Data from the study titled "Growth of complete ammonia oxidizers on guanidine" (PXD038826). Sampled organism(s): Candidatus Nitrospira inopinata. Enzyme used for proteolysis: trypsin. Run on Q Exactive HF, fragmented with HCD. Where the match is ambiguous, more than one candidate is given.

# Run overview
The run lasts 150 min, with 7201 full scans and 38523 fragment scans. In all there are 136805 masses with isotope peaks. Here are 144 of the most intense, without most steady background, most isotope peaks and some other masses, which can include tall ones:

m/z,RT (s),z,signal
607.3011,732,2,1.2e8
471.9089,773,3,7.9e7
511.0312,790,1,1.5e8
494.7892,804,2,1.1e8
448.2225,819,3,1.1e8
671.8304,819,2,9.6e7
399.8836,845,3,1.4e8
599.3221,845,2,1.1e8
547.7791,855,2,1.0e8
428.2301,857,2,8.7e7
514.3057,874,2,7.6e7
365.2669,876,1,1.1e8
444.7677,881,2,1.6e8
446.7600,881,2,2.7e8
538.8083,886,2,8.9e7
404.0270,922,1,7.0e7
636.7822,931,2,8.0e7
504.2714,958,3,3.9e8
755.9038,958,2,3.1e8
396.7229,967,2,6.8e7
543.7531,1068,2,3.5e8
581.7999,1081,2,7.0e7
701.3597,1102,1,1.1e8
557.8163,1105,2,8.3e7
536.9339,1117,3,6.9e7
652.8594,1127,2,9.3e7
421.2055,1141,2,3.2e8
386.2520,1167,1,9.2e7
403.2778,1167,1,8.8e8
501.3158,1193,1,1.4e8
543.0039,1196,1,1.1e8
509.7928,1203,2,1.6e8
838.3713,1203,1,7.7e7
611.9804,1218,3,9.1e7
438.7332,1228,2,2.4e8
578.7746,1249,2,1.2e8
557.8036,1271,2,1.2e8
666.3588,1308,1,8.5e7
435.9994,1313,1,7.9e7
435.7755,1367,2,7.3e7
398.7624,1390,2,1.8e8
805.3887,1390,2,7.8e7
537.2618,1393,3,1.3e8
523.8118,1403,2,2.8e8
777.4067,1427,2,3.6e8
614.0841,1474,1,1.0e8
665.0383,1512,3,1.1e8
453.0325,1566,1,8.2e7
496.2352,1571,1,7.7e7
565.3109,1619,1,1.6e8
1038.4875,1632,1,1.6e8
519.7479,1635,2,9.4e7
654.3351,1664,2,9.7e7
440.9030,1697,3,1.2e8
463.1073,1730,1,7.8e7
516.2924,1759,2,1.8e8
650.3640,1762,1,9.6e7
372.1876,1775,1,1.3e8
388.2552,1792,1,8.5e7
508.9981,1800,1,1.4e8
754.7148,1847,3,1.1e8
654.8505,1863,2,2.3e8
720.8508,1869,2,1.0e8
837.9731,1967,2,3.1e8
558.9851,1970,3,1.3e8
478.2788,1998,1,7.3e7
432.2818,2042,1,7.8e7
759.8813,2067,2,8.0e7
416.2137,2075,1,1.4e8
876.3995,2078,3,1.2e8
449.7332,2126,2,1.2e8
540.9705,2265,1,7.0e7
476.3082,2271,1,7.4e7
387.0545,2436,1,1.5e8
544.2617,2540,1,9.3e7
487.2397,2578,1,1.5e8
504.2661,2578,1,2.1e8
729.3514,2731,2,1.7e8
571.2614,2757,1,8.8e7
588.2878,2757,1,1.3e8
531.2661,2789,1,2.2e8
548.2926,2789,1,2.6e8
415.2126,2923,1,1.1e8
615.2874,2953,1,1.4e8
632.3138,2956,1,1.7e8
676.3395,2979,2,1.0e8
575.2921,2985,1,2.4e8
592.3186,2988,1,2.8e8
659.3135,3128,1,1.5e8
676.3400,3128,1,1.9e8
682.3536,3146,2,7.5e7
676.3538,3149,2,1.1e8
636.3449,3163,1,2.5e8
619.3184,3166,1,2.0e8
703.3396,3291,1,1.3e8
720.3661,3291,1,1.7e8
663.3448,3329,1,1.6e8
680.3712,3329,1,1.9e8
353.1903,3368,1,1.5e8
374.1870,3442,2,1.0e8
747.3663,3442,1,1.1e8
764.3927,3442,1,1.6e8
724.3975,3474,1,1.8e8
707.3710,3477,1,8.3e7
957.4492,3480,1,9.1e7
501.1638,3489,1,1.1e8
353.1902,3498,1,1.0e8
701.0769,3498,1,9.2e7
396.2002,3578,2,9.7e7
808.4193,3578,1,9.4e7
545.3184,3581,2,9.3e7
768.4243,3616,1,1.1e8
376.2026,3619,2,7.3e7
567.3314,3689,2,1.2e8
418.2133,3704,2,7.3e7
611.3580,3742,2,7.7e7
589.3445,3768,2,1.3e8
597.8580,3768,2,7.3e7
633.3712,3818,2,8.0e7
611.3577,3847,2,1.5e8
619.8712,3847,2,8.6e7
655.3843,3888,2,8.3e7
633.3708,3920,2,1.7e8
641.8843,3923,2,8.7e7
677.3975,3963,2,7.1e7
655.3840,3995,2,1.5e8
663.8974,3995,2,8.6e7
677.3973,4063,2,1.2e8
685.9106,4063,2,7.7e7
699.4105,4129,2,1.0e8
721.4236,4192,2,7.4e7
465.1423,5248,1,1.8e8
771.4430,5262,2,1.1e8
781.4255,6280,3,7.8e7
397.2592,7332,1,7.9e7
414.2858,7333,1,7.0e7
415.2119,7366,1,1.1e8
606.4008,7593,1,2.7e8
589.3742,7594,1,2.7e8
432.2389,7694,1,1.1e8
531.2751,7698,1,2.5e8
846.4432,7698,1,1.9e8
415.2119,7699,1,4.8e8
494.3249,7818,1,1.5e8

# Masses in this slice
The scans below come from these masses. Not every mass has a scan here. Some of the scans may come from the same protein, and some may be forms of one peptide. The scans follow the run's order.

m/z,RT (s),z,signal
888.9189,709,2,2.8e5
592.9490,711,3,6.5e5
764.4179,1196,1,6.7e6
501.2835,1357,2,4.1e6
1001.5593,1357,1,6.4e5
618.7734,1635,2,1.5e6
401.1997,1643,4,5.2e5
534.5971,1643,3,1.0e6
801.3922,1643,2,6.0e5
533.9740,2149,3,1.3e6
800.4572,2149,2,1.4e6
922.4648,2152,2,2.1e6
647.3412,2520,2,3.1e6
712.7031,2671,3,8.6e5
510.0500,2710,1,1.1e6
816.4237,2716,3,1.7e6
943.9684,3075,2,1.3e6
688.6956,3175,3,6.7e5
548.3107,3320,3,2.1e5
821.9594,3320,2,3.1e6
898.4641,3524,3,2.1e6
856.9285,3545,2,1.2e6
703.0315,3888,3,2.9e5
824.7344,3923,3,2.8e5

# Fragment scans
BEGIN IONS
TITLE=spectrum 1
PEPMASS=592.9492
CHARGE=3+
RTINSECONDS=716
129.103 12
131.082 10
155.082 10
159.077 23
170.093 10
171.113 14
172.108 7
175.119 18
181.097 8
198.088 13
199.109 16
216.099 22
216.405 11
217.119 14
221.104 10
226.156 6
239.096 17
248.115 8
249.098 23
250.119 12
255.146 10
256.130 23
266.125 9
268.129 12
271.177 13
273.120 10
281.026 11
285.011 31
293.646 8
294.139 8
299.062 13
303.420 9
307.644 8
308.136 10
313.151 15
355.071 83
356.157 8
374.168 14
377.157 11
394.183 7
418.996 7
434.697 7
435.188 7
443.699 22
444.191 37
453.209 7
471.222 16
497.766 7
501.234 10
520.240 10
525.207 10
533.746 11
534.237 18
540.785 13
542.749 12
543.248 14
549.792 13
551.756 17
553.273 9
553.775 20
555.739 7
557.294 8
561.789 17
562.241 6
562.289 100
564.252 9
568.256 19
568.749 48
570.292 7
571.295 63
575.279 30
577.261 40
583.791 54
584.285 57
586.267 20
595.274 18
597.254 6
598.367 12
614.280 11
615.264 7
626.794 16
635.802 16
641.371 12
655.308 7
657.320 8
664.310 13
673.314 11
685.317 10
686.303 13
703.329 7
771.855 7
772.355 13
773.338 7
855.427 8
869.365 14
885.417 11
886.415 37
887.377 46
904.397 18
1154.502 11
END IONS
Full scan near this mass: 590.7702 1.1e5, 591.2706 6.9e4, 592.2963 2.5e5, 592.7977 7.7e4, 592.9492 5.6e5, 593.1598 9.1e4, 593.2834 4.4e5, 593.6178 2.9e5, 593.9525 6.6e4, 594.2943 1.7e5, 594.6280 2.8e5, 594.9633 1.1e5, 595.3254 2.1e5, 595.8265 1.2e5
Proposed sequence: QHQTHASNPTSVGTGGTP
How sure: 0.99
Peak assignments:
217.119	y(2) +TP
266.125	b(2) +QH
394.183	b(3) +Q
248.115	b(4)^2+ +T
703.329	b(6) +HA
904.397	b(8) +SN
501.234	b(9)^2+ +P
551.756	b(10)^2+ +T
595.274	b(11)^2+ +S
673.314	b(13)^2+ +VG
199.109	y(2)-18
256.130	y(3)-18
313.151	y(4)-18
471.222	y(6)-18
570.292	y(7)-18
657.320	y(8)-18
855.427	y(10)-18
249.098	b(2)-17
377.157	b(3)-17
614.280	b(5)-18
615.264	b(5)-17
307.644	b(5)-18^2+
308.136	b(5)-17^2+
685.317	b(6)-18
686.303	b(6)-17
772.355	b(7)-18
773.338	b(7)-17
887.377	b(8)-17
443.699	b(8)-18^2+
444.191	b(8)-17^2+
542.749	b(10)-18^2+
543.248	b(10)-17^2+
586.267	b(11)-18^2+
635.802	b(12)-18^2+
664.310	b(13)-18^2+
771.855	b(16)-18^2+
198.088	internal-GTG-18
216.099	internal-GTG
273.120	internal-ASN

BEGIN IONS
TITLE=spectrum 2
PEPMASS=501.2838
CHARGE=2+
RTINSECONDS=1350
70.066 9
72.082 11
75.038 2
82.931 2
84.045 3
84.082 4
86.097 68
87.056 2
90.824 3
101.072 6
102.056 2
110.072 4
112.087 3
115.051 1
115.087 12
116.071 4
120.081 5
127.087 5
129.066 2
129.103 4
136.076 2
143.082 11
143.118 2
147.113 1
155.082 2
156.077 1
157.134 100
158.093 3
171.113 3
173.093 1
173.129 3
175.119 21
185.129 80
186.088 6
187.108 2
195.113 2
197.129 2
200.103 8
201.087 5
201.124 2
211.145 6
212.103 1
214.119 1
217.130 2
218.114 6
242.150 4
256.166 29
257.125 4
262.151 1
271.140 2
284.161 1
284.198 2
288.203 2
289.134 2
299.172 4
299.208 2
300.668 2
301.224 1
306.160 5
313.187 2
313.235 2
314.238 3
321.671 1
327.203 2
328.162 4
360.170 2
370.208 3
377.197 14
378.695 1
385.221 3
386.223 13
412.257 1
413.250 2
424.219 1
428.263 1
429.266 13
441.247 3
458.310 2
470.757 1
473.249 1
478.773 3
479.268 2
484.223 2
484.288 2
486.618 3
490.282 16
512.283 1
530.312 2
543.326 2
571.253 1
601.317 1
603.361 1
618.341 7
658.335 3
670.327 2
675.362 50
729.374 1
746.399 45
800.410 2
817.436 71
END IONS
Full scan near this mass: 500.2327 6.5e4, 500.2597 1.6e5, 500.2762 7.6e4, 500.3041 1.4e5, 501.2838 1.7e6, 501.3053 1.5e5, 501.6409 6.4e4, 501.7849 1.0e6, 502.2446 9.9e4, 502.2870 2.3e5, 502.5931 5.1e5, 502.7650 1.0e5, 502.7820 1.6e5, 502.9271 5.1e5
Proposed sequence: ALAAGQIAMR
How sure: 0.99
Peak assignments:
175.119	y(1) +R
306.160	y(2) +M
377.197	y(3) +A
490.282	y(4) +I
618.341	y(5) +Q
675.362	y(6) +G
746.399	y(7) +A
817.436	y(8) +A
185.129	b(2) +AL
256.166	b(3) +A
327.203	b(4) +A
512.283	b(6) +GQ
158.093	y(1)-17
289.134	y(2)-17
360.170	y(3)-17
601.317	y(5)-17
658.335	y(6)-17
729.374	y(7)-17
800.410	y(8)-17
157.134	a(2)
299.208	a(4)
484.288	a(6)
115.087	internal-AA-28
129.066	internal-AG
143.082	internal-AA
186.088	internal-GQ
200.103	internal-AAG
242.150	internal-QI
257.125	internal-AGQ
299.172	internal-GQI
313.187	internal-QIA
328.162	internal-AAGQ
370.208	internal-AGQI
84.045	imm Q-17
86.097	imm L/I
101.072	imm Q
112.087	imm R-17

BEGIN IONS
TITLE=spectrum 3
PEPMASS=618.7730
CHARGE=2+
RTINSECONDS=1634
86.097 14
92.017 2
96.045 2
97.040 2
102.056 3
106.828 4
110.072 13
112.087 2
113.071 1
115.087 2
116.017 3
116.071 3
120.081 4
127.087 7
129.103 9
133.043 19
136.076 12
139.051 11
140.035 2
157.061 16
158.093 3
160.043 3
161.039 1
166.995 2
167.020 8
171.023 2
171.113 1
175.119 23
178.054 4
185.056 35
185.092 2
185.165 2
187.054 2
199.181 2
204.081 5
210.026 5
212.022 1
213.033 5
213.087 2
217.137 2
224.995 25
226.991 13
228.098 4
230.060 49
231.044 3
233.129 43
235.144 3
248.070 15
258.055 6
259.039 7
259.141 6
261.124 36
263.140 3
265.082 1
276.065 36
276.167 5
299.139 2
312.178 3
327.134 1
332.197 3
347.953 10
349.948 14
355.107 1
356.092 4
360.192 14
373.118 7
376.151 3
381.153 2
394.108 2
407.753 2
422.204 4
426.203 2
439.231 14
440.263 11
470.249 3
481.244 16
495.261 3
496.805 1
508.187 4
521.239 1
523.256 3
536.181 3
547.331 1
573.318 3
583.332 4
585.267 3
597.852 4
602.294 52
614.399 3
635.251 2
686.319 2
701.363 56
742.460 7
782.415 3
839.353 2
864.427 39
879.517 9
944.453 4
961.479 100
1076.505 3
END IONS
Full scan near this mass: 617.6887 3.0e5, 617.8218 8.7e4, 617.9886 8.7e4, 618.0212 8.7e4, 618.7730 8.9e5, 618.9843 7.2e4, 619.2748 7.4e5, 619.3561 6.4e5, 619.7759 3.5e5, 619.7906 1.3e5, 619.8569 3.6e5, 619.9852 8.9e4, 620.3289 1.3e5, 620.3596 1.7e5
Proposed sequence: C[Carbamidomethyl]DPYVYYTR
How sure: 0.99
Peak assignments:
175.119	y(1) +R
276.167	y(2) +T
439.231	y(3) +Y
602.294	y(4) +Y
701.363	y(5) +V
864.427	y(6) +Y
961.479	y(7) +P
481.244	y(7)^2+
1076.505	y(8) +D
276.065	b(2) +C[Carbamidomethyl]D
373.118	b(3) +P
536.181	b(4) +Y
635.251	b(5) +V
158.093	y(1)-17
259.141	y(2)-17
422.204	y(3)-17
585.267	y(4)-17
944.453	y(7)-17
258.055	b(2)-18
355.107	b(3)-18
133.043	a(1)
248.070	a(2)
508.187	a(4)
185.092	internal-DP-28
213.087	internal-DP
233.129	internal-PY-28
235.144	internal-YV-28
261.124	internal-PY
263.140	internal-YV
299.139	internal-YY-28
327.134	internal-YY
360.192	internal-PYV
376.151	internal-DPY
426.203	internal-YVY
523.256	internal-PYVY
686.319	internal-PYVYY
112.087	imm R-17
136.076	imm Y

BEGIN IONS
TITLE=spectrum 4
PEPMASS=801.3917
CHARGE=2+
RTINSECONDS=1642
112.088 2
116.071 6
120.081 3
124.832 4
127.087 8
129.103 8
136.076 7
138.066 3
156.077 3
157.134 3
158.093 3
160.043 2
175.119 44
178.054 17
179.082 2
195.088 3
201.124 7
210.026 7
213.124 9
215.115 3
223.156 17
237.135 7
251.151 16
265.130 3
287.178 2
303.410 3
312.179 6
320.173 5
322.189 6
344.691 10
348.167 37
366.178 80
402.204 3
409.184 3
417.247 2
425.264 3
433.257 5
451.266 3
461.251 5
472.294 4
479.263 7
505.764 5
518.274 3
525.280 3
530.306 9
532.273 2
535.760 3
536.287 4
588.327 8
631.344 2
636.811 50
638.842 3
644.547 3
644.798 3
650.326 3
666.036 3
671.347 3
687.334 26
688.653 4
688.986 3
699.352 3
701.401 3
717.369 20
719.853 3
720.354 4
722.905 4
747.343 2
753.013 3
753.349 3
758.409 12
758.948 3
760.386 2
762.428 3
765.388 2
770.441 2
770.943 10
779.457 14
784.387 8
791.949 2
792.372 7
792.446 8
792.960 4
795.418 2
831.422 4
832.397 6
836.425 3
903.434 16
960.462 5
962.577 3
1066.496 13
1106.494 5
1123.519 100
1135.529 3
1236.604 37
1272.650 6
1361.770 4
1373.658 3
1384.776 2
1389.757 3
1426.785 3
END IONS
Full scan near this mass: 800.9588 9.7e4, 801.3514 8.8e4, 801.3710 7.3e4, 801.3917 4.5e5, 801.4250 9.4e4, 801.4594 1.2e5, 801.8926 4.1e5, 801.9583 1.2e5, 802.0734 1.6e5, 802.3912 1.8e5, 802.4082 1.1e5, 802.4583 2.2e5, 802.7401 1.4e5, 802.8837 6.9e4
Proposed sequence: EVHIGYADEYIHR
How sure: 0.99
Peak assignments:
175.119	y(1) +R
312.179	y(2) +H
425.264	y(3) +I
588.327	y(4) +Y
717.369	y(5) +E
832.397	y(6) +D
903.434	y(7) +A
1066.496	y(8) +Y
1123.519	y(9) +G
1236.604	y(10) +I
1373.658	y(11) +H
687.334	y(11)^2+
366.178	b(3) +EVH
479.263	b(4) +I
536.287	b(5) +G
699.352	b(6) +Y
158.093	y(1)-17
1106.494	y(9)-17
348.167	b(3)-18
461.251	b(4)-18
518.274	b(5)-18
201.124	a(2)
451.266	a(4)
223.156	internal-HI-28
237.135	internal-VH
251.151	internal-HI
112.088	imm R-17
136.076	imm Y

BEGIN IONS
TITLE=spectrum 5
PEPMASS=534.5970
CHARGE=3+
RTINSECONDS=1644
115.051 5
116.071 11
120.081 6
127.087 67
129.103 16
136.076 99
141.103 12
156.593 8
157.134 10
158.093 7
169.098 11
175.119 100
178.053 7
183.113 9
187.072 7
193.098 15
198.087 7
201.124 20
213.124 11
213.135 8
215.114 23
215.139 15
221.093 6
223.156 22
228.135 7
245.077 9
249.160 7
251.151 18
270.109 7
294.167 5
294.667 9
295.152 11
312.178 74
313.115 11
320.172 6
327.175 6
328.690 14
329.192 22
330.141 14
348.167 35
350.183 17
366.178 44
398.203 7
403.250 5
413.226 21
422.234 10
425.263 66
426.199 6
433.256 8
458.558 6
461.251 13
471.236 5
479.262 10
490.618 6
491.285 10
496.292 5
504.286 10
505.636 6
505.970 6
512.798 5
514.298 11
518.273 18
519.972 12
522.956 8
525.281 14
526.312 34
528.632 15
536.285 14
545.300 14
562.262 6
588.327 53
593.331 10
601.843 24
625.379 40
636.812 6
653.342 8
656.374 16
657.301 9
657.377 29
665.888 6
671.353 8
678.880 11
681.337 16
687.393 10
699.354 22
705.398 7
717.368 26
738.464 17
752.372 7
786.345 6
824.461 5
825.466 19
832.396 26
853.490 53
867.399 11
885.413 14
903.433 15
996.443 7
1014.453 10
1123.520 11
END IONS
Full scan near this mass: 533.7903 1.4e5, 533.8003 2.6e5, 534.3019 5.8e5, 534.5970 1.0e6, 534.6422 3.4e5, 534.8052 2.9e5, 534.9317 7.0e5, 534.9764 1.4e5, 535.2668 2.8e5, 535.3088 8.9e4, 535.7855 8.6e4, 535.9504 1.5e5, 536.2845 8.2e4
The same neutral mass as scan 4, in a different charge state and at about the same time. The peaks in common include scan 4's y(1), y(2), y(3), y(4), y(5), y(6), y(7) and y(9).
Proposed sequence: EVHIGYADEYIHR
How sure: 0.99
Peak assignments:
175.119	y(1) +R
312.178	y(2) +H
156.593	y(2)^2+
425.263	y(3) +I
213.135	y(3)^2+
588.327	y(4) +Y
294.667	y(4)^2+
717.368	y(5) +E
832.396	y(6) +D
903.433	y(7) +A
1123.520	y(9) +GY
562.262	y(9)^2+
458.558	y(11)^3+ +HI
366.178	b(3) +EVH
479.262	b(4) +I
536.285	b(5) +G
699.354	b(6) +Y
885.413	b(8) +AD
1014.453	b(9) +E
158.093	y(1)-17
294.167	y(2)-18
295.152	y(2)-17
348.167	b(3)-18
461.251	b(4)-18
518.273	b(5)-18
681.337	b(6)-18
752.372	b(7)-18
867.399	b(8)-18
996.443	b(9)-18
201.124	a(2)
671.353	a(6)
187.072	internal-AD
193.098	internal-GY-28
221.093	internal-GY
223.156	internal-HI-28
245.077	internal-DE
251.151	internal-HI
471.236	internal-HIGY
136.076	imm Y

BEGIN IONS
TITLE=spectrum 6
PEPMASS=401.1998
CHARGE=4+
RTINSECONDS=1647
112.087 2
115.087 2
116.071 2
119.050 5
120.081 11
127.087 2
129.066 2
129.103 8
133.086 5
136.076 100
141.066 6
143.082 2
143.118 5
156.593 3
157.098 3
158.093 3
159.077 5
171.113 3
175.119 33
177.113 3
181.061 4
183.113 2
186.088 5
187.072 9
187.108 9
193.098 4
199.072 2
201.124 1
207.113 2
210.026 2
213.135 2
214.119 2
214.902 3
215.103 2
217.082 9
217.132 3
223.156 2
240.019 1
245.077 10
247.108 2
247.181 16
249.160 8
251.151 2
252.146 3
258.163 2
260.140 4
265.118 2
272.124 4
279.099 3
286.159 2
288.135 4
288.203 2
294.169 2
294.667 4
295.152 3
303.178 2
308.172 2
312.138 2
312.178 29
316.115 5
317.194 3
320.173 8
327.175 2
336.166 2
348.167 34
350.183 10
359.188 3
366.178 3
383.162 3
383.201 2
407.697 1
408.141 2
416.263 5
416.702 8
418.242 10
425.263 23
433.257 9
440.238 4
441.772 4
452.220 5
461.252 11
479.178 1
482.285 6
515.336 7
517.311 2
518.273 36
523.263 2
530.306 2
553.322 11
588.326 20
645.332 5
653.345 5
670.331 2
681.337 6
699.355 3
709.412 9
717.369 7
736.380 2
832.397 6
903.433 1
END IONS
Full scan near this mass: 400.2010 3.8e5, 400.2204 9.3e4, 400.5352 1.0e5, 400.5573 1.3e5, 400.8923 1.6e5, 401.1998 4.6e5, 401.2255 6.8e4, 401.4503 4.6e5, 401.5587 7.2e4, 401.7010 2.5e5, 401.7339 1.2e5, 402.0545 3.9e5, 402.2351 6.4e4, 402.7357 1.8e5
The same neutral mass as scan 5, in a different charge state and at about the same time. Recurring here: that scan's y(2)^2+, y(3), y(3)^2+, y(4), y(4)^2+, y(5), y(6) and y(7).
Proposed sequence: EVHIGYADEYIHR
How sure: 0.99
Peak assignments:
175.119	y(1) +R
312.178	y(2) +H
156.593	y(2)^2+
425.263	y(3) +I
213.135	y(3)^2+
588.326	y(4) +Y
294.667	y(4)^2+
717.369	y(5) +E
359.188	y(5)^2+
832.397	y(6) +D
416.702	y(6)^2+
903.433	y(7) +A
452.220	y(7)^2+
366.178	b(3) +EVH
158.093	y(1)-17
294.169	y(2)-18
295.152	y(2)-17
407.697	y(6)-18^2+
348.167	b(3)-18
461.252	b(4)-18
518.273	b(5)-18
681.337	b(6)-18
201.124	a(2)
143.118	internal-IG-28
159.077	internal-AD-28
171.113	internal-IG
187.072	internal-AD
217.082	internal-DE-28
223.156	internal-HI-28
245.077	internal-DE
251.151	internal-HI
308.172	internal-HIG
316.115	internal-ADE
408.141	internal-DEY
479.178	internal-YADE
112.087	imm R-17
136.076	imm Y

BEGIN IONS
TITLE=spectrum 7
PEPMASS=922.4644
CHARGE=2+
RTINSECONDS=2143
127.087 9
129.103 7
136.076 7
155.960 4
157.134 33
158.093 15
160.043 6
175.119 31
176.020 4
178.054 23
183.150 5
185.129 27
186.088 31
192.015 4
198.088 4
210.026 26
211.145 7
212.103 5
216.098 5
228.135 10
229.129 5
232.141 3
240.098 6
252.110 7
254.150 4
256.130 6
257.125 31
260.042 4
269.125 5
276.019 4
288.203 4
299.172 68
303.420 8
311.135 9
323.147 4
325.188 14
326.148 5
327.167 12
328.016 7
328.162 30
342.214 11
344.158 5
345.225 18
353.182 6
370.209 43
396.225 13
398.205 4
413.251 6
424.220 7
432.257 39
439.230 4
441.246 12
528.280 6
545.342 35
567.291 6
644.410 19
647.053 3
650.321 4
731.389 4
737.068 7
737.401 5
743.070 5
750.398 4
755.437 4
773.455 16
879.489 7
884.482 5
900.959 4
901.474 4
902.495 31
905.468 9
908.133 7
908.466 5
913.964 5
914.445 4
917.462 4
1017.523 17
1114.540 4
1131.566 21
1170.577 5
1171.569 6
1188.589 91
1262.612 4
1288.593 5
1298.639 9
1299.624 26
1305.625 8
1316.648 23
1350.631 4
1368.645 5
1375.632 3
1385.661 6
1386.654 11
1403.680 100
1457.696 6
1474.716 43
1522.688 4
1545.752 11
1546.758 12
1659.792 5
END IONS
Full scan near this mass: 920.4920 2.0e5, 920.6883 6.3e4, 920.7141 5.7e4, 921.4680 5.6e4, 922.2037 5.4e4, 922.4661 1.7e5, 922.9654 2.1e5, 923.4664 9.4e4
Proposed sequence: AINAASQGNDEEVLSGLR
How sure: 0.99
Peak assignments:
175.119	y(1) +R
288.203	y(2) +L
345.225	y(3) +G
432.257	y(4) +S
545.342	y(5) +L
644.410	y(6) +V
773.455	y(7) +E
902.495	y(8) +E
1017.523	y(9) +D
1131.566	y(10) +N
1188.589	y(11) +G
1316.648	y(12) +Q
1403.680	y(13) +S
1474.716	y(14) +A
1545.752	y(15) +A
1659.792	y(16) +N
185.129	b(2) +AI
299.172	b(3) +N
370.209	b(4) +A
441.246	b(5) +A
528.280	b(6) +S
158.093	y(1)-17
755.437	y(7)-18
884.482	y(8)-18
1114.540	y(10)-17
1170.577	y(11)-18
1171.569	y(11)-17
1298.639	y(12)-18
1299.624	y(12)-17
1385.661	y(13)-18
1386.654	y(13)-17
1457.696	y(14)-17
353.182	b(4)-17
424.220	b(5)-17
157.134	a(2)
342.214	a(4)
413.251	a(5)
186.088	internal-NA
198.088	internal-SQ-18
216.098	internal-SQ
228.135	internal-IN
257.125	internal-NAA
344.158	internal-NAAS
1546.758	y(15) iso1

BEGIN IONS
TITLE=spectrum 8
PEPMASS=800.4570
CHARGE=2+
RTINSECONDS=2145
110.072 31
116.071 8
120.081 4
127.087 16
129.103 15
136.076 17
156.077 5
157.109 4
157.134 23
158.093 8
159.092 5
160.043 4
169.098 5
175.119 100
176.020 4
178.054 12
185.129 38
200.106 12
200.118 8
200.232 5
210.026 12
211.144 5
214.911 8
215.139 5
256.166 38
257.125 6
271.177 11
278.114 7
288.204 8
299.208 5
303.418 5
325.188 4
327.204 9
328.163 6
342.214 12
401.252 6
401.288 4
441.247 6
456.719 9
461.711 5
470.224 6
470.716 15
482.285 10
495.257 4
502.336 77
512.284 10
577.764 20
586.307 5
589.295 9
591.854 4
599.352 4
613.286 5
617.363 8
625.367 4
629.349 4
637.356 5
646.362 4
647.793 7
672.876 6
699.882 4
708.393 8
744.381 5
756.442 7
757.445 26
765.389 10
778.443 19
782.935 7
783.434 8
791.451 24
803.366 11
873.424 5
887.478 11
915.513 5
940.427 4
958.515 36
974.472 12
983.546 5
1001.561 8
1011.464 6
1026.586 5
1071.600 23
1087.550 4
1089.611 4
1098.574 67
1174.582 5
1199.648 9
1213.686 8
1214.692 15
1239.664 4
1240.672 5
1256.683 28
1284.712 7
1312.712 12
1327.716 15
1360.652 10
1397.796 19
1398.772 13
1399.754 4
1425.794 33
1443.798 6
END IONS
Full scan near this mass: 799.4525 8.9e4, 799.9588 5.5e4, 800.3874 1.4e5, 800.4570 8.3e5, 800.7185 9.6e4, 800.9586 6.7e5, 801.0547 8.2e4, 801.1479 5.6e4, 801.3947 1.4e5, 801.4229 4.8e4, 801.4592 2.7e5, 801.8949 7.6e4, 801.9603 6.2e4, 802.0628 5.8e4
Compared with scan 2, the neutral mass is about 598.35 Da heavier. Recurring here: that scan's b(2), b(3), b(4), b(6) and y(1).
Proposed sequence: ALAAGQIAMRDTLLR
How sure: 0.99
Peak assignments:
175.119	y(1) +R
288.204	y(2) +L
401.288	y(3) +L
502.336	y(4) +T
617.363	y(5) +D
637.356	y(11)^2+
672.876	y(12)^2+ +A
708.393	y(13)^2+ +A
185.129	b(2) +AL
256.166	b(3) +A
327.204	b(4) +A
512.284	b(6) +GQ
625.367	b(7) +I
983.546	b(10) +AMR
1098.574	b(11) +D
1312.712	b(13) +TL
1425.794	b(14) +L
157.109	y(1)-18
158.093	y(1)-17
271.177	y(2)-17
599.352	y(5)-18
756.442	y(6)-17
887.478	y(7)-17
958.515	y(8)-17
1071.600	y(9)-17
1256.683	y(11)-17
1327.716	y(12)-17
699.882	y(13)-17^2+
495.257	b(6)-17
157.134	a(2)
299.208	a(4)
1284.712	a(13)
1397.796	a(14)
791.451	p-18^2+
215.139	internal-TL
257.125	internal-AGQ
328.163	internal-AAGQ

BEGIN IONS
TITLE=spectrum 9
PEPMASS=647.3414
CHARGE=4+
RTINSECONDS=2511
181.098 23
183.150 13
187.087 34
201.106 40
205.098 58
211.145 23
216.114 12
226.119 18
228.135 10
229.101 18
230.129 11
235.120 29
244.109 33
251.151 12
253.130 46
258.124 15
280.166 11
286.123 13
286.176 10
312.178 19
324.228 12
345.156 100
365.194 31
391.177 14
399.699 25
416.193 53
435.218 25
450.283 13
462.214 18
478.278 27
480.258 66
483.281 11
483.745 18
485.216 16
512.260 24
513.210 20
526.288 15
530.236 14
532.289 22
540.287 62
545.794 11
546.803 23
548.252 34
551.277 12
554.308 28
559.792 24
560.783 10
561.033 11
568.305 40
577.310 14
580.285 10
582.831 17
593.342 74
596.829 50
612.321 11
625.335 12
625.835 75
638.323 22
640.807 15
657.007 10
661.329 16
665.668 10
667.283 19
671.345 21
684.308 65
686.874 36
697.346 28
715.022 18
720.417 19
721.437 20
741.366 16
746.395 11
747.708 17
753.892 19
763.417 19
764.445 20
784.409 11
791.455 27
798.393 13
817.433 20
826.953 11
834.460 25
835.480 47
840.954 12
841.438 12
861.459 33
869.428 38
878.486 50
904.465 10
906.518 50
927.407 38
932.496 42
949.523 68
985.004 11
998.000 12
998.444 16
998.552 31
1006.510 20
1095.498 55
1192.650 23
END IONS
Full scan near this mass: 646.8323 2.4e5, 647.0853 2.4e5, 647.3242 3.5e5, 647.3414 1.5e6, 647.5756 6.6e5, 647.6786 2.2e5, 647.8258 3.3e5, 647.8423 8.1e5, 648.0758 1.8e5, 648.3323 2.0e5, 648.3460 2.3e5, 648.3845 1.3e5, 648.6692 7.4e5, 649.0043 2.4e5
Proposed sequence: RFIDEHAPLLPTVPAGWGDAEHR as its M+2 isotope
How sure: 0.90
Peak assignments:
312.178	y(2) +HR
512.260	y(4) +AE
684.308	y(6) +GD
927.407	y(8) +GW
998.444	y(9) +A
1095.498	y(10) +P
548.252	y(10)^2+
532.289	b(4)
661.329	b(5) +E
798.393	b(6) +H
399.699	b(6)^2+
869.428	b(7) +A
435.218	b(7)^2+
483.745	b(8)^2+ +P
540.287	b(9)^2+ +L
1192.650	b(10) +L
596.829	b(10)^2+
667.283	y(6)-17
686.874	b(12)-18^2+
841.438	a(7)
226.119	internal-PAG
324.228	internal-PLL

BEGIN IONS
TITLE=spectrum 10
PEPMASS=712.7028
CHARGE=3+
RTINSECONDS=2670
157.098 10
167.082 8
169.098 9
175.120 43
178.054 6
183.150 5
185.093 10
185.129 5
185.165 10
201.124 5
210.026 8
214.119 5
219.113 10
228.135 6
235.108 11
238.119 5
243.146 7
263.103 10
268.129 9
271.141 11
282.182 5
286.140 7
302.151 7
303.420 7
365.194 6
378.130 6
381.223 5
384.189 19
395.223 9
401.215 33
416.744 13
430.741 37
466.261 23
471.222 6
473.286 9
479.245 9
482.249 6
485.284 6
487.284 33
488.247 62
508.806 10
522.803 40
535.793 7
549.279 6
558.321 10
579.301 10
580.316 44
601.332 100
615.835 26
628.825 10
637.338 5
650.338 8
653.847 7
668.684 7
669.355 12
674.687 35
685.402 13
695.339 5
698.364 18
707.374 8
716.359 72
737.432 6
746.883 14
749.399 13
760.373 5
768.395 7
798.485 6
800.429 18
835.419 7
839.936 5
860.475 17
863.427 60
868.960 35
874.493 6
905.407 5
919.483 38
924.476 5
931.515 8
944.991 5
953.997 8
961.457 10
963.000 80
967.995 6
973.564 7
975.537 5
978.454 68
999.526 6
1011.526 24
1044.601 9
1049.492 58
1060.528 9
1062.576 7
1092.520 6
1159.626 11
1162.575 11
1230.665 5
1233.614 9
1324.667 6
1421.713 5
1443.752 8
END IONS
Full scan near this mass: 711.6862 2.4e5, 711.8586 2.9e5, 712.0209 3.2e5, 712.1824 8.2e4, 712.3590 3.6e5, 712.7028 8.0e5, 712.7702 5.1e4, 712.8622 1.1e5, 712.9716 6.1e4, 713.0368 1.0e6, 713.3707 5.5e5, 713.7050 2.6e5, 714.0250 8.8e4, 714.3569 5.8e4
Proposed sequence: [Carbamyl]-APSTHRPLALADFDLSPER
How sure: 0.85
Peak assignments:
175.120	y(1) +R
401.215	y(3) +PE
488.247	y(4) +S
601.332	y(5) +L
716.359	y(6) +D
863.427	y(7) +F
978.454	y(8) +D
1049.492	y(9) +A
1162.575	y(10) +L
1233.614	y(11) +A
1443.752	y(13) +PL
800.429	y(14)^2+ +R
868.960	y(15)^2+ +H
919.483	y(16)^2+ +T
963.000	y(17)^2+ +S
1011.526	y(18)^2+ +P
674.687	y(18)^3+
637.338	b(12)^2+
384.189	y(3)-17
471.222	y(4)-17
953.997	y(17)-18^2+
479.245	b(9)-17^2+
535.793	b(10)-17^2+
628.825	b(12)-17^2+
271.141	a(3)
157.098	internal-PS-28
167.082	internal-PS-18
185.093	internal-PS
185.129	internal-LA
201.124	internal-LS
235.108	internal-DF-28
263.103	internal-DF
268.129	internal-PST-18
282.182	internal-PLA
286.140	internal-PST
378.130	internal-DFD
482.249	internal-STHR
579.301	internal-PSTHR

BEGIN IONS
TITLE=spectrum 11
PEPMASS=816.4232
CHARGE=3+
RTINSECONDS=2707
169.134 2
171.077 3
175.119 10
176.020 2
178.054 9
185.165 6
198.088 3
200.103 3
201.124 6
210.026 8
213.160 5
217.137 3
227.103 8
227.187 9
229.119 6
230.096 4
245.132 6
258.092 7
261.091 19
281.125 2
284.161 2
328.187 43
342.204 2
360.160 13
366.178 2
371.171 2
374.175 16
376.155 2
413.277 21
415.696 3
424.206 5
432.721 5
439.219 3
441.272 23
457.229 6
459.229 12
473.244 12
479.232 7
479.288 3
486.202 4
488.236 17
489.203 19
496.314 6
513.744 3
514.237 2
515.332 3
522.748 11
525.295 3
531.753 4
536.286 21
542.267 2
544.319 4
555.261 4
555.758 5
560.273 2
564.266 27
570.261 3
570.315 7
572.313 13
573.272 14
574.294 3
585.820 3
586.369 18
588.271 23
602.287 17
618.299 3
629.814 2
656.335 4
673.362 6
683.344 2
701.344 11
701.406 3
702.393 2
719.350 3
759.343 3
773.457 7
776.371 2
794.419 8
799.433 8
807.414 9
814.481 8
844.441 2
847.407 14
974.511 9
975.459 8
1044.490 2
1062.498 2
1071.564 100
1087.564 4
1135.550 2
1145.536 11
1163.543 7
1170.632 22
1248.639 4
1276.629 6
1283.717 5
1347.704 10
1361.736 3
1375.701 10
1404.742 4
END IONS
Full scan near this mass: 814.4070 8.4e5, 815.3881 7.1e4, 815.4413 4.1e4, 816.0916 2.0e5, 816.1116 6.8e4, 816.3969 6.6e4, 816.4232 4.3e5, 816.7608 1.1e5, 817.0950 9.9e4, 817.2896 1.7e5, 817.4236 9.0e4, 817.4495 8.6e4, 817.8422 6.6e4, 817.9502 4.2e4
Proposed sequence: QFRGETGAQSTIVPC[Carbamidomethyl]LDAGLGIR as its M+1 isotope
How sure: 0.98
Peak assignments:
175.119	y(1) +R
515.332	y(5)
586.369	y(6) +A
814.481	y(8) +LD
974.511	y(9) +C[Carbamidomethyl]
1071.564	y(10) +P
536.286	y(10)^2+
1170.632	y(11) +V
585.820	y(11)^2+
1283.717	y(12) +I
245.132	b(4)^2+
618.299	b(5) +E
719.350	b(6) +T
776.371	b(7) +G
847.407	b(8) +A
424.206	b(8)^2+
975.459	b(9) +Q
488.236	b(9)^2+
1062.498	b(10) +S
531.753	b(10)^2+
1163.543	b(11) +T
1276.629	b(12) +I
1375.701	b(13) +V
701.344	b(6)-18
759.343	b(7)-17
415.696	b(8)-17^2+
479.232	b(9)-18^2+
1044.490	b(10)-18
522.748	b(10)-18^2+
1145.536	b(11)-18
573.272	b(11)-18^2+
629.814	b(12)-18^2+
1135.550	a(11)
1248.639	a(12)
1347.704	a(13)
185.165	internal-IV-28
200.103	internal-AQ
201.124	internal-LD-28
213.160	internal-IV
229.119	internal-LD
230.096	internal-PC[Carbamidomethyl]-28
258.092	internal-PC[Carbamidomethyl]
486.202	internal-PC[Carbamidomethyl]LD

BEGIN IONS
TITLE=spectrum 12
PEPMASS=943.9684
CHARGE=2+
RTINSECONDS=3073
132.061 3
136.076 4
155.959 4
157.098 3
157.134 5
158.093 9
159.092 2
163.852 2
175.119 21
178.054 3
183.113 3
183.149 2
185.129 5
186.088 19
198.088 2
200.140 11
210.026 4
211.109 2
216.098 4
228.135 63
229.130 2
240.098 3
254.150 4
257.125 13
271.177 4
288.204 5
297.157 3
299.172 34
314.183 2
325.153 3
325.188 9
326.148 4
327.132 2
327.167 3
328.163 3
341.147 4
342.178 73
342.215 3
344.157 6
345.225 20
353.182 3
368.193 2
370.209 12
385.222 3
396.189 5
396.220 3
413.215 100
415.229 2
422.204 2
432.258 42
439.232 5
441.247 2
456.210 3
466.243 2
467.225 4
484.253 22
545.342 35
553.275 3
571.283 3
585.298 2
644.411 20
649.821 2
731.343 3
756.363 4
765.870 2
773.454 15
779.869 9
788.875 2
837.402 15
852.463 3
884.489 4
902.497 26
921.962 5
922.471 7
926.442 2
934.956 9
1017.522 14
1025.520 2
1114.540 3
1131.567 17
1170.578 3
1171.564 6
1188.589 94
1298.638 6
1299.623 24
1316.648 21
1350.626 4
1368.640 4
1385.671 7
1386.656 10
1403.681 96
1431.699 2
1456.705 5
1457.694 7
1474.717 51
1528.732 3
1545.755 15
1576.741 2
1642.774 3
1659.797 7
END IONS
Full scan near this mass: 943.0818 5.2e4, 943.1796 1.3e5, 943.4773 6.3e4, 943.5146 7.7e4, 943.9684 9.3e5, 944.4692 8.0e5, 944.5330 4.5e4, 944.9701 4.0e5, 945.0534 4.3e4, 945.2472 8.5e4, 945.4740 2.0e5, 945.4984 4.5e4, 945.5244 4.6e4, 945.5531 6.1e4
Relative to scan 7, this peptide measures about 43.01 Da heavier. The peaks in common include that scan's y(9), y(10), y(11), y(12), y(13), y(14), y(15) and y(16). Moved by the same mass: that scan's b(2) to 228.135, b(3) to 342.178, b(4) to 413.215, b(5) to 484.253, b(6) to 571.283.
Proposed sequence: [Carbamyl]-AINAASQGNDEEVLSGLR
How sure: 0.75
Peak assignments:
175.119	y(1) +R
288.204	y(2) +L
345.225	y(3) +G
432.258	y(4) +S
545.342	y(5) +L
644.411	y(6) +V
773.454	y(7) +E
902.497	y(8) +E
1017.522	y(9) +D
1131.567	y(10) +N
1188.589	y(11) +G
1316.648	y(12) +Q
1403.681	y(13) +S
1474.717	y(14) +A
1545.755	y(15) +A
1659.797	y(16) +N
228.135	b(2) +[Carbamyl]-AI
342.178	b(3) +N
413.215	b(4) +A
484.253	b(5) +A
571.283	b(6) +S
756.363	b(8) +QG
158.093	y(1)-17
271.177	y(2)-17
415.229	y(4)-17
884.489	y(8)-18
1114.540	y(10)-17
1170.578	y(11)-18
1171.564	y(11)-17
1298.638	y(12)-18
1299.623	y(12)-17
649.821	y(12)-18^2+
1385.671	y(13)-18
1386.656	y(13)-17
1456.705	y(14)-18
1457.694	y(14)-17
1528.732	y(15)-17
1642.774	y(16)-17
325.153	b(3)-17
396.189	b(4)-17
466.243	b(5)-18
467.225	b(5)-17
553.275	b(6)-18
200.140	a(2)
314.183	a(3)
385.222	a(4)
934.956	p-18^2+
186.088	internal-NA
198.088	internal-SQ-18
216.098	internal-SQ
257.125	internal-NAA
299.172	internal-INA
344.157	internal-NAAS
370.209	internal-INAA

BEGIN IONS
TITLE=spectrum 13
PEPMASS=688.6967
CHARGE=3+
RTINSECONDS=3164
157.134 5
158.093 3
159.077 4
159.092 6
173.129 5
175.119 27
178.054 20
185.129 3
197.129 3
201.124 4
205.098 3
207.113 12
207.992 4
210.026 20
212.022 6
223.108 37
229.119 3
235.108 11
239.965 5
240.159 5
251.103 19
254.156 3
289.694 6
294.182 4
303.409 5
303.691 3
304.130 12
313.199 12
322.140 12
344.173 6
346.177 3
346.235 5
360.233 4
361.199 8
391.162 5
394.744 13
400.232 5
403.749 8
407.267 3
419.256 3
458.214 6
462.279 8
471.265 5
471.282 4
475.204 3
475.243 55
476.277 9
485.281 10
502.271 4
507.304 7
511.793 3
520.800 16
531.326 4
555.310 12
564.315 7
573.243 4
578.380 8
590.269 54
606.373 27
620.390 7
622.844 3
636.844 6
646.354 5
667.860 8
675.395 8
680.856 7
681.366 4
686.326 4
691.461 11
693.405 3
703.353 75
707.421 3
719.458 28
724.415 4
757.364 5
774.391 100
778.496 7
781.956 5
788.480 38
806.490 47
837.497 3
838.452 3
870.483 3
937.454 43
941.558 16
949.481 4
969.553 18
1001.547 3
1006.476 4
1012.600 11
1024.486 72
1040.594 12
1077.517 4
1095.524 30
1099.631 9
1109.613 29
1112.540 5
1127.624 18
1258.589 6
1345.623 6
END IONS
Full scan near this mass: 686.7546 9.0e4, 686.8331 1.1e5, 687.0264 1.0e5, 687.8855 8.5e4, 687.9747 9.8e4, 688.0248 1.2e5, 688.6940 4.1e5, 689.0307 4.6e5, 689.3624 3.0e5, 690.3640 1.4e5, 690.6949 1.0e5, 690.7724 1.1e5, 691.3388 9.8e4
Proposed sequence: VGRPPVLSYASYALDNWR
How sure: 0.99
Peak assignments:
175.119	y(1) +R
361.199	y(2) +W
475.243	y(3) +N
590.269	y(4) +D
703.353	y(5) +L
774.391	y(6) +A
937.454	y(7) +Y
1024.486	y(8) +S
1095.524	y(9) +A
1258.589	y(10) +Y
1345.623	y(11) +S
313.199	b(3) +VGR
507.304	b(5) +PP
254.156	b(5)^2+
606.373	b(6) +V
303.691	b(6)^2+
719.458	b(7) +L
360.233	b(7)^2+
806.490	b(8) +S
403.749	b(8)^2+
969.553	b(9) +Y
485.281	b(9)^2+
1040.594	b(10) +A
520.800	b(10)^2+
1127.624	b(11) +S
564.315	b(11)^2+
681.366	b(13)^2+ +YA
158.093	y(1)-17
344.173	y(2)-17
458.214	y(3)-17
573.243	y(4)-17
686.326	y(5)-17
757.364	y(6)-17
1006.476	y(8)-18
1077.517	y(9)-18
788.480	b(8)-18
394.744	b(8)-18^2+
476.277	b(9)-18^2+
511.793	b(10)-18^2+
1109.613	b(11)-18
555.310	b(11)-18^2+
636.844	b(12)-18^2+
578.380	a(6)
691.461	a(7)
778.496	a(8)
941.558	a(9)
1012.600	a(10)
1099.631	a(11)
157.134	internal-AL-28
159.077	internal-AS
173.129	internal-LS-28
185.129	internal-AL
197.129	internal-PV
201.124	internal-LS
207.113	internal-YA-28
223.108	internal-SY-28
229.119	internal-LD
235.108	internal-YA
251.103	internal-SY
294.182	internal-PPV
304.130	internal-SYA-18
322.140	internal-SYA
407.267	internal-PPVL
159.092	imm W

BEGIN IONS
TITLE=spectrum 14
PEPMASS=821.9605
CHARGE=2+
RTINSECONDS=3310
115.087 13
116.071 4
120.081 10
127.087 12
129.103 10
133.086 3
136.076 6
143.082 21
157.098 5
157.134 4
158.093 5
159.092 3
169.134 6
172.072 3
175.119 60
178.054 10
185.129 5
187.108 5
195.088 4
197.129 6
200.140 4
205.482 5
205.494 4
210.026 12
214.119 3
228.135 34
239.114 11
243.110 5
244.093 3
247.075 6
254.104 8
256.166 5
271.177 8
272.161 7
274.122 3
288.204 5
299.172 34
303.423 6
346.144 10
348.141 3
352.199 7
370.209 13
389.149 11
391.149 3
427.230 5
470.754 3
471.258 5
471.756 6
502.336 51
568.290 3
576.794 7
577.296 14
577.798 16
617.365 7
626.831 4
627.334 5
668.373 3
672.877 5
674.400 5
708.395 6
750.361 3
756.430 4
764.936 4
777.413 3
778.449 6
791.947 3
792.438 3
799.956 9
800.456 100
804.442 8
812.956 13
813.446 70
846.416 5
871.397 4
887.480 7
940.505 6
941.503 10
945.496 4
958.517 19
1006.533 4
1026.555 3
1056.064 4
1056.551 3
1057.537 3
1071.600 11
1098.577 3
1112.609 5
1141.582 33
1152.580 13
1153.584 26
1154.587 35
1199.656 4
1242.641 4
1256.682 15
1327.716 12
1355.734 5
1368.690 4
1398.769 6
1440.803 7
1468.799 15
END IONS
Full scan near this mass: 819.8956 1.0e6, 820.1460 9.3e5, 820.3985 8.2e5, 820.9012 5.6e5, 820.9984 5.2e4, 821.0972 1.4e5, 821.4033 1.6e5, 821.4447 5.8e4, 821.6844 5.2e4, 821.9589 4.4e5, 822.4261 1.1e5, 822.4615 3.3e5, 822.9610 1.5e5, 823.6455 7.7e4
Relative to scan 8, the neutral mass is about 43.01 Da heavier. Shared peaks include that scan's y(1), y(2), y(4), y(5), y(12)^2+ and y(13)^2+. Shifted by that mass: scan 8's b(2) to 228.135, b(3) to 299.172, b(4) to 370.209, b(7) to 668.373, b(10) to 1026.555.
Proposed sequence: [Carbamyl]-ALAAGQIAMRDTLLR
How sure: 0.85
Peak assignments:
175.119	y(1) +R
288.204	y(2) +L
502.336	y(4) +TL
617.365	y(5) +D
672.877	y(12)^2+
708.395	y(13)^2+ +A
764.936	y(14)^2+ +L
228.135	b(2) +[Carbamyl]-AL
299.172	b(3) +A
370.209	b(4) +A
427.230	b(5) +G
668.373	b(7) +QI
1026.555	b(10) +AMR
1141.582	b(11) +D
1468.799	b(14) +TLL
158.093	y(1)-17
887.480	y(7)-17
958.517	y(8)-17
1071.600	y(9)-17
1199.656	y(10)-17
1256.682	y(11)-17
1327.716	y(12)-17
352.199	b(4)-18
200.140	a(2)
271.177	a(3)
1440.803	a(14)
812.956	p-18^2+
813.446	p-17^2+
115.087	internal-AA-28
143.082	internal-AA
157.134	internal-LA-28
185.129	internal-LA
256.166	internal-LAA

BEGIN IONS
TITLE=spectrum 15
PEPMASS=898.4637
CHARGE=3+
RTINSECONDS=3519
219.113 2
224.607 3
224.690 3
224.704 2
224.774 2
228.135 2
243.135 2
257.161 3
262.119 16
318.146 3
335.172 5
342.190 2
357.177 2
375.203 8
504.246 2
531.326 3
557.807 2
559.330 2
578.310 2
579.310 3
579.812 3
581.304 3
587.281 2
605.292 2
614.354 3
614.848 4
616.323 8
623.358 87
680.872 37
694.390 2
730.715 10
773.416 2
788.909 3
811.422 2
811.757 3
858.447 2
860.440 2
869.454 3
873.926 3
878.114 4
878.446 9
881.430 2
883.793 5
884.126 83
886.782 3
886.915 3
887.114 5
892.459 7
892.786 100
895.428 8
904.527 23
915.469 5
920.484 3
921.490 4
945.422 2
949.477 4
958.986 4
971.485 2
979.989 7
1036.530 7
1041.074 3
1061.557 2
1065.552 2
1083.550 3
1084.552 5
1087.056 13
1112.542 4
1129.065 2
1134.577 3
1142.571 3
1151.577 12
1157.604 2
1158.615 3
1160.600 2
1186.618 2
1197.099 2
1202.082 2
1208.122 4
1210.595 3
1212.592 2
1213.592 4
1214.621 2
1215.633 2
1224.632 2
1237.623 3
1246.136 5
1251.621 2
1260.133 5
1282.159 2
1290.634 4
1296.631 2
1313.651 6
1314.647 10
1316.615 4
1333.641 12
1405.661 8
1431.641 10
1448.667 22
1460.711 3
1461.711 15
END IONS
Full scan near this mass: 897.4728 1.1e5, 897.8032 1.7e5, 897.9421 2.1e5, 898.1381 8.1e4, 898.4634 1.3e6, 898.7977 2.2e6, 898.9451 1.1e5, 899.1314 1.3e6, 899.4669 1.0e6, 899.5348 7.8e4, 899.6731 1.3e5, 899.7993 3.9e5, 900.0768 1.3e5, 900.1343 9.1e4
Proposed sequence: [Carbamyl]-AFLETLENRTDDQGRPLLSGYVR
How sure: 0.75
Peak assignments:
581.304	y(5)
694.390	y(6) +L
904.527	y(8) +PL
559.330	y(10)^2+ +GR
623.358	y(11)^2+ +Q
680.872	y(12)^2+ +D
788.909	y(14)^2+ +TD
811.422	y(21)^3+
262.119	b(2) +[Carbamyl]-AF
375.203	b(3) +L
504.246	b(4) +E
605.292	b(5) +T
1333.641	b(11)
1448.667	b(12) +D
895.428	b(15)^2+ +QGR
1129.065	b(20)^2+
1210.595	b(21)^2+ +Y
1260.133	b(22)^2+ +V
257.161	y(2)-17
614.354	y(11)-18^2+
614.848	y(11)-17^2+
858.447	y(15)-17^2+
915.469	y(16)-17^2+
979.989	y(17)-17^2+
1036.530	y(18)-17^2+
1087.056	y(19)-17^2+
1151.577	y(20)-17^2+
1208.122	y(21)-17^2+
587.281	b(5)-18
1316.615	b(11)-17
1431.641	b(12)-17
886.915	b(15)-17^2+
1202.082	b(21)-17^2+
1251.621	b(22)-17^2+
892.459	p-18^3+
892.786	p-17^3+
243.135	internal-LE
342.190	internal-QGR
357.177	internal-LEN
811.757	y(21)^3+ iso1

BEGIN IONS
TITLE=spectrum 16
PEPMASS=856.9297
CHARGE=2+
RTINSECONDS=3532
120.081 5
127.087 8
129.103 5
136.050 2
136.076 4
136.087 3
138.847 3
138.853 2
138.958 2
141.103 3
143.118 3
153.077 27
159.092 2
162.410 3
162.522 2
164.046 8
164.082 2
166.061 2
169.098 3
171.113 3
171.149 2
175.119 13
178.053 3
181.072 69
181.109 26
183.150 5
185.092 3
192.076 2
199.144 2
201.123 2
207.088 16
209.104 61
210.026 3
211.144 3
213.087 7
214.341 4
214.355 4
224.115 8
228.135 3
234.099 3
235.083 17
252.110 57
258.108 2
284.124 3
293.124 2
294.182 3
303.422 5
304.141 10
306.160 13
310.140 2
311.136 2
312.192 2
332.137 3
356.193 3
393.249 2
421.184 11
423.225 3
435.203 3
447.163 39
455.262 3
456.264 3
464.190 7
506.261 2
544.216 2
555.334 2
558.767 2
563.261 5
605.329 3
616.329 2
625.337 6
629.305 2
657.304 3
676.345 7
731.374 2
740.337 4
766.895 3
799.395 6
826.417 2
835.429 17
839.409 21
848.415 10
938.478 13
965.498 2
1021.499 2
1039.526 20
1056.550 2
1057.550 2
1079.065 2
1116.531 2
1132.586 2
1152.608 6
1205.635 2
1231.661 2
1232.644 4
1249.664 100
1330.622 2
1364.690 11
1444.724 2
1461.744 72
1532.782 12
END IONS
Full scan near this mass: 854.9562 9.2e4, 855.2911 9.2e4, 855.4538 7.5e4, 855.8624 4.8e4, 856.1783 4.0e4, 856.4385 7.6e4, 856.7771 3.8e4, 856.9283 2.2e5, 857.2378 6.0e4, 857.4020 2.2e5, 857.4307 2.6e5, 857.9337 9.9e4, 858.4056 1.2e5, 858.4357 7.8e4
Proposed sequence: [Carbamyl]-HAPDPLTVYLQEMR
How sure: 0.90
Peak assignments:
175.119	y(1) +R
306.160	y(2) +M
435.203	y(3) +E
563.261	y(4) +Q
676.345	y(5) +L
839.409	y(6) +Y
938.478	y(7) +V
1039.526	y(8) +T
1152.608	y(9) +L
1249.664	y(10) +P
625.337	y(10)^2+
1364.690	y(11) +D
1461.744	y(12) +P
731.374	y(12)^2+
1532.782	y(13) +A
766.895	y(13)^2+
181.072	b(1) +[Carbamyl]-H
252.110	b(2) +A
464.190	b(4) +PD
1231.661	y(10)-18
1232.644	y(10)-17
616.329	y(10)-18^2+
1444.724	y(12)-17
234.099	b(2)-18
1132.586	b(10)-18
153.077	a(1)
224.115	a(2)
848.415	p-17^2+
141.103	internal-AP-28
169.098	internal-AP
183.150	internal-PL-28
185.092	internal-PD-28
201.123	internal-TV
211.144	internal-PL
213.087	internal-PD
258.108	internal-QE
284.124	internal-APD
294.182	internal-PLT-18
310.140	internal-PDP
312.192	internal-PLT
423.225	internal-PDPL
136.076	imm Y

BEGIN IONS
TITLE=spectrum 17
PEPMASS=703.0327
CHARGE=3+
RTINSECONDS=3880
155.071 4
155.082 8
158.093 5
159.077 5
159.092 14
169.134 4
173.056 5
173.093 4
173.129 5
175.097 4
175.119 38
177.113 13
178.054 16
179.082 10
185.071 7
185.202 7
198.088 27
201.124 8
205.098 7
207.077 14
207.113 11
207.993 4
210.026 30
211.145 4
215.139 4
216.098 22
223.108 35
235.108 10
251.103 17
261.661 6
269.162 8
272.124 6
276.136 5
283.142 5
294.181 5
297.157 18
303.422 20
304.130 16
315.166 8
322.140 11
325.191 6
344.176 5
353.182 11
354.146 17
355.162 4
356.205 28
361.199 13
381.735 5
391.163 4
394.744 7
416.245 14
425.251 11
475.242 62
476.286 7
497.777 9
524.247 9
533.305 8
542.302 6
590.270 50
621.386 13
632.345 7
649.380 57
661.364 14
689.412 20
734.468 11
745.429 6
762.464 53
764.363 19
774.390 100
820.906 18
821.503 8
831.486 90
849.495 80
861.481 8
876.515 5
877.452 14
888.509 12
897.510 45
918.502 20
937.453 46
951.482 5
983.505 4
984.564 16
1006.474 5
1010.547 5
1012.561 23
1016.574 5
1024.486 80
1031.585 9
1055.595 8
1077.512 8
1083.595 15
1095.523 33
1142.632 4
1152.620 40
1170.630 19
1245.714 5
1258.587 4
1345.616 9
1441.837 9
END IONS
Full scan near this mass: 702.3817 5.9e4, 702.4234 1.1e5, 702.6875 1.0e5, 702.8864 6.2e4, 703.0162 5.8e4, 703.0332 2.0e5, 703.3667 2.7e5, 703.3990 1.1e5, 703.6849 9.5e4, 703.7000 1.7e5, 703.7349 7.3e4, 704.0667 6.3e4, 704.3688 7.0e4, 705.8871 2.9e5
Compared with scan 13, this peptide measures about 43.01 Da heavier. Shared peaks include that scan's y(3), y(4), y(6), y(7), y(8), y(9), y(10) and y(11). Moved by the same mass, divided by the ion's charge: scan 13's b(3) to 356.205, b(6) to 649.380, b(6)^2+ to 325.191, b(7) to 762.464, b(7)^2+ to 381.735.
Proposed sequence: [Carbamyl]-VGRPPVLSYASYALDNWR
How sure: 0.80
Peak assignments:
175.119	y(1) +R
361.199	y(2) +W
475.242	y(3) +N
590.270	y(4) +D
774.390	y(6) +AL
937.453	y(7) +Y
1024.486	y(8) +S
1095.523	y(9) +A
1258.587	y(10) +Y
1345.616	y(11) +S
356.205	b(3) +[Carbamyl]-VGR
649.380	b(6) +PPV
325.191	b(6)^2+
762.464	b(7) +L
381.735	b(7)^2+
849.495	b(8) +S
425.251	b(8)^2+
1012.561	b(9) +Y
1083.595	b(10) +A
542.302	b(10)^2+
1170.630	b(11) +S
158.093	y(1)-17
344.176	y(2)-17
1006.474	y(8)-18
1077.512	y(9)-18
745.429	b(7)-17
831.486	b(8)-18
416.245	b(8)-18^2+
497.777	b(9)-18^2+
1152.620	b(11)-18
621.386	a(6)
734.468	a(7)
821.503	a(8)
984.564	a(9)
1055.595	a(10)
1142.632	a(11)
159.077	internal-AS
173.129	internal-LS-28
201.124	internal-LS
207.113	internal-YA-28
223.108	internal-SY-28
235.108	internal-YA
251.103	internal-SY
294.181	internal-PPV
304.130	internal-SYA-18
322.140	internal-SYA
159.092	imm W

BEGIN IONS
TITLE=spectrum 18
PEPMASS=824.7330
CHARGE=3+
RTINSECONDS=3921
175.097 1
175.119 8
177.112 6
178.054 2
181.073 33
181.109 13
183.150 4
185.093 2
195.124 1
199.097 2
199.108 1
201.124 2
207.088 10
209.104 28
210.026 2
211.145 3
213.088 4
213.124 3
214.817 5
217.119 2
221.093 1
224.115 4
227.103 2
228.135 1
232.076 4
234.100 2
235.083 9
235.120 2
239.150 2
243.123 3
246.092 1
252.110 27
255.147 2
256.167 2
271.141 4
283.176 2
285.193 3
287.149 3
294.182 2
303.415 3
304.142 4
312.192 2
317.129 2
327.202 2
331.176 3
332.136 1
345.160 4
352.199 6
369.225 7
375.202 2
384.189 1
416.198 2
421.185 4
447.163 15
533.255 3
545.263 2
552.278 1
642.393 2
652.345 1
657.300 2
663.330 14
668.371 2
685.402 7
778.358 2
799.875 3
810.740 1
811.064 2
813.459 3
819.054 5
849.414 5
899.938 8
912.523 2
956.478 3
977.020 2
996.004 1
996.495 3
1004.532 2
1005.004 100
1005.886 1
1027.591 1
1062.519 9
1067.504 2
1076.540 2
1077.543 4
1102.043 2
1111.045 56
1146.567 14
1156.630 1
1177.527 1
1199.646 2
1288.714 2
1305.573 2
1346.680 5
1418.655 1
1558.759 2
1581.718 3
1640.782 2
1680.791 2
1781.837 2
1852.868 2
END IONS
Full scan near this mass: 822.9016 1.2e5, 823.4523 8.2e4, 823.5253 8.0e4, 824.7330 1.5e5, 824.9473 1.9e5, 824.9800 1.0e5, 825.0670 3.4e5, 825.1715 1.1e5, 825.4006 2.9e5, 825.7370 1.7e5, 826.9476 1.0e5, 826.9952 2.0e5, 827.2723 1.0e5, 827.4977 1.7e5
Relative to scan 16, the neutral mass is about 759.33 Da heavier. The peaks in common include scan 16's b(1), b(2) and y(1). Shifted by that mass, divided by the ion's charge: that scan's y(10)^2+ to 1005.004 (y(16)^2+ here), y(12)^2+ to 1111.045 (y(18)^2+ here), y(13)^2+ to 1146.567 (y(19)^2+ here).
Proposed sequence: [Carbamyl]-HAPDPLTVYLQEMRDYMPPR
How sure: 0.85
Peak assignments:
175.119	y(1) +R
369.225	y(3) +PP
663.330	y(5) +YM
778.358	y(6) +D
533.255	y(8)^2+ +MR
799.875	y(12)^2+
849.414	y(13)^2+ +V
899.938	y(14)^2+ +T
956.478	y(15)^2+ +L
1005.004	y(16)^2+ +P
1062.519	y(17)^2+ +D
1111.045	y(18)^2+ +P
1146.567	y(19)^2+ +A
181.073	b(1) +[Carbamyl]-H
252.110	b(2) +A
255.147	y(2)-17
352.199	y(3)-17
1305.573	y(10)-17
1418.655	y(11)-17
1581.718	y(12)-17
1680.791	y(13)-17
1781.837	y(14)-17
996.004	y(16)-18^2+
996.495	y(16)-17^2+
1102.043	y(18)-18^2+
234.100	b(2)-18
224.115	a(2)
819.054	p-17^3+
183.150	internal-PL-28
185.093	internal-PD-28
201.124	internal-TV
211.145	internal-PL
213.088	internal-PD
294.182	internal-PLT-18
312.192	internal-PLT

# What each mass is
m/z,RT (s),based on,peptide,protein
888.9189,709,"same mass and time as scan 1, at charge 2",QHQTHASNPTSVGTGGTP,"Indoleamine 2,3-dioxygenase (A0A0S4KQ16)"
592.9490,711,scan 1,QHQTHASNPTSVGTGGTP,"Indoleamine 2,3-dioxygenase (A0A0S4KQ16)"
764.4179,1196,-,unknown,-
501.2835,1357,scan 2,ALAAGQIAMR,"Indoleamine 2,3-dioxygenase (A0A0S4KQ16)"
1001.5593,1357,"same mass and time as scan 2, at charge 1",ALAAGQIAMR,"Indoleamine 2,3-dioxygenase (A0A0S4KQ16)"
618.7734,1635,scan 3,C[Carbamidomethyl]DPYVYYTR,"Indoleamine 2,3-dioxygenase (A0A0S4KQ16)"
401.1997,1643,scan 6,EVHIGYADEYIHR,"Indoleamine 2,3-dioxygenase (A0A0S4KQ16)"
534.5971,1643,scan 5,EVHIGYADEYIHR,"Indoleamine 2,3-dioxygenase (A0A0S4KQ16)"
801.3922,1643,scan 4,EVHIGYADEYIHR,"Indoleamine 2,3-dioxygenase (A0A0S4KQ16)"
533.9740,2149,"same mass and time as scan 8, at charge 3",ALAAGQIAMRDTLLR,"Indoleamine 2,3-dioxygenase (A0A0S4KQ16)"
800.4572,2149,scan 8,ALAAGQIAMRDTLLR,"Indoleamine 2,3-dioxygenase (A0A0S4KQ16)"
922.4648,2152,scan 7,AINAASQGNDEEVLSGLR,"Indoleamine 2,3-dioxygenase (A0A0S4KQ16)"
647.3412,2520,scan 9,RFIDEHAPLLPTVPAGWGDAEHR as its M+2 isotope,"Indoleamine 2,3-dioxygenase (A0A0S4KQ16)"
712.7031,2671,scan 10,[Carbamyl]-APSTHRPLALADFDLSPER,"Indoleamine 2,3-dioxygenase (A0A0S4KQ16)"
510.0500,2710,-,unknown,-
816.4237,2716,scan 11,QFRGETGAQSTIVPC[Carbamidomethyl]LDAGLGIR as its M+1 isotope,"Indoleamine 2,3-dioxygenase (A0A0S4KQ16)"
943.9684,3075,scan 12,[Carbamyl]-AINAASQGNDEEVLSGLR (uncertain),"Indoleamine 2,3-dioxygenase (A0A0S4KQ16), if the peptide is right"
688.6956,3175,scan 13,VGRPPVLSYASYALDNWR,"Indoleamine 2,3-dioxygenase (A0A0S4KQ16)"
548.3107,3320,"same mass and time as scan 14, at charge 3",[Carbamyl]-ALAAGQIAMRDTLLR,"Indoleamine 2,3-dioxygenase (A0A0S4KQ16)"
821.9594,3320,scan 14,[Carbamyl]-ALAAGQIAMRDTLLR,"Indoleamine 2,3-dioxygenase (A0A0S4KQ16)"
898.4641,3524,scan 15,[Carbamyl]-AFLETLENRTDDQGRPLLSGYVR (uncertain),"Indoleamine 2,3-dioxygenase (A0A0S4KQ16), if the peptide is right"
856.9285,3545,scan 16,[Carbamyl]-HAPDPLTVYLQEMR,"Indoleamine 2,3-dioxygenase (A0A0S4KQ16)"
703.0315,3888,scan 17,[Carbamyl]-VGRPPVLSYASYALDNWR (uncertain),"Indoleamine 2,3-dioxygenase (A0A0S4KQ16), if the peptide is right"
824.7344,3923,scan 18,[Carbamyl]-HAPDPLTVYLQEMRDYMPPR,"Indoleamine 2,3-dioxygenase (A0A0S4KQ16)"

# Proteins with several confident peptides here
- Scans 1, 2, 3, 4, 5, 6, 7, 8, 9, 10, 11, 13, 14, 16 and 18: 12 peptides of Indoleamine 2,3-dioxygenase (NITINOP_1554, A0A0S4KQ16, Candidatus Nitrospira). These scans cover residues 2-20, 55-77, 117-134, 183-215, 220-228, 260-302 and 352-382 of its 400 residues. Scans 12, 15 and 17 may belong here too.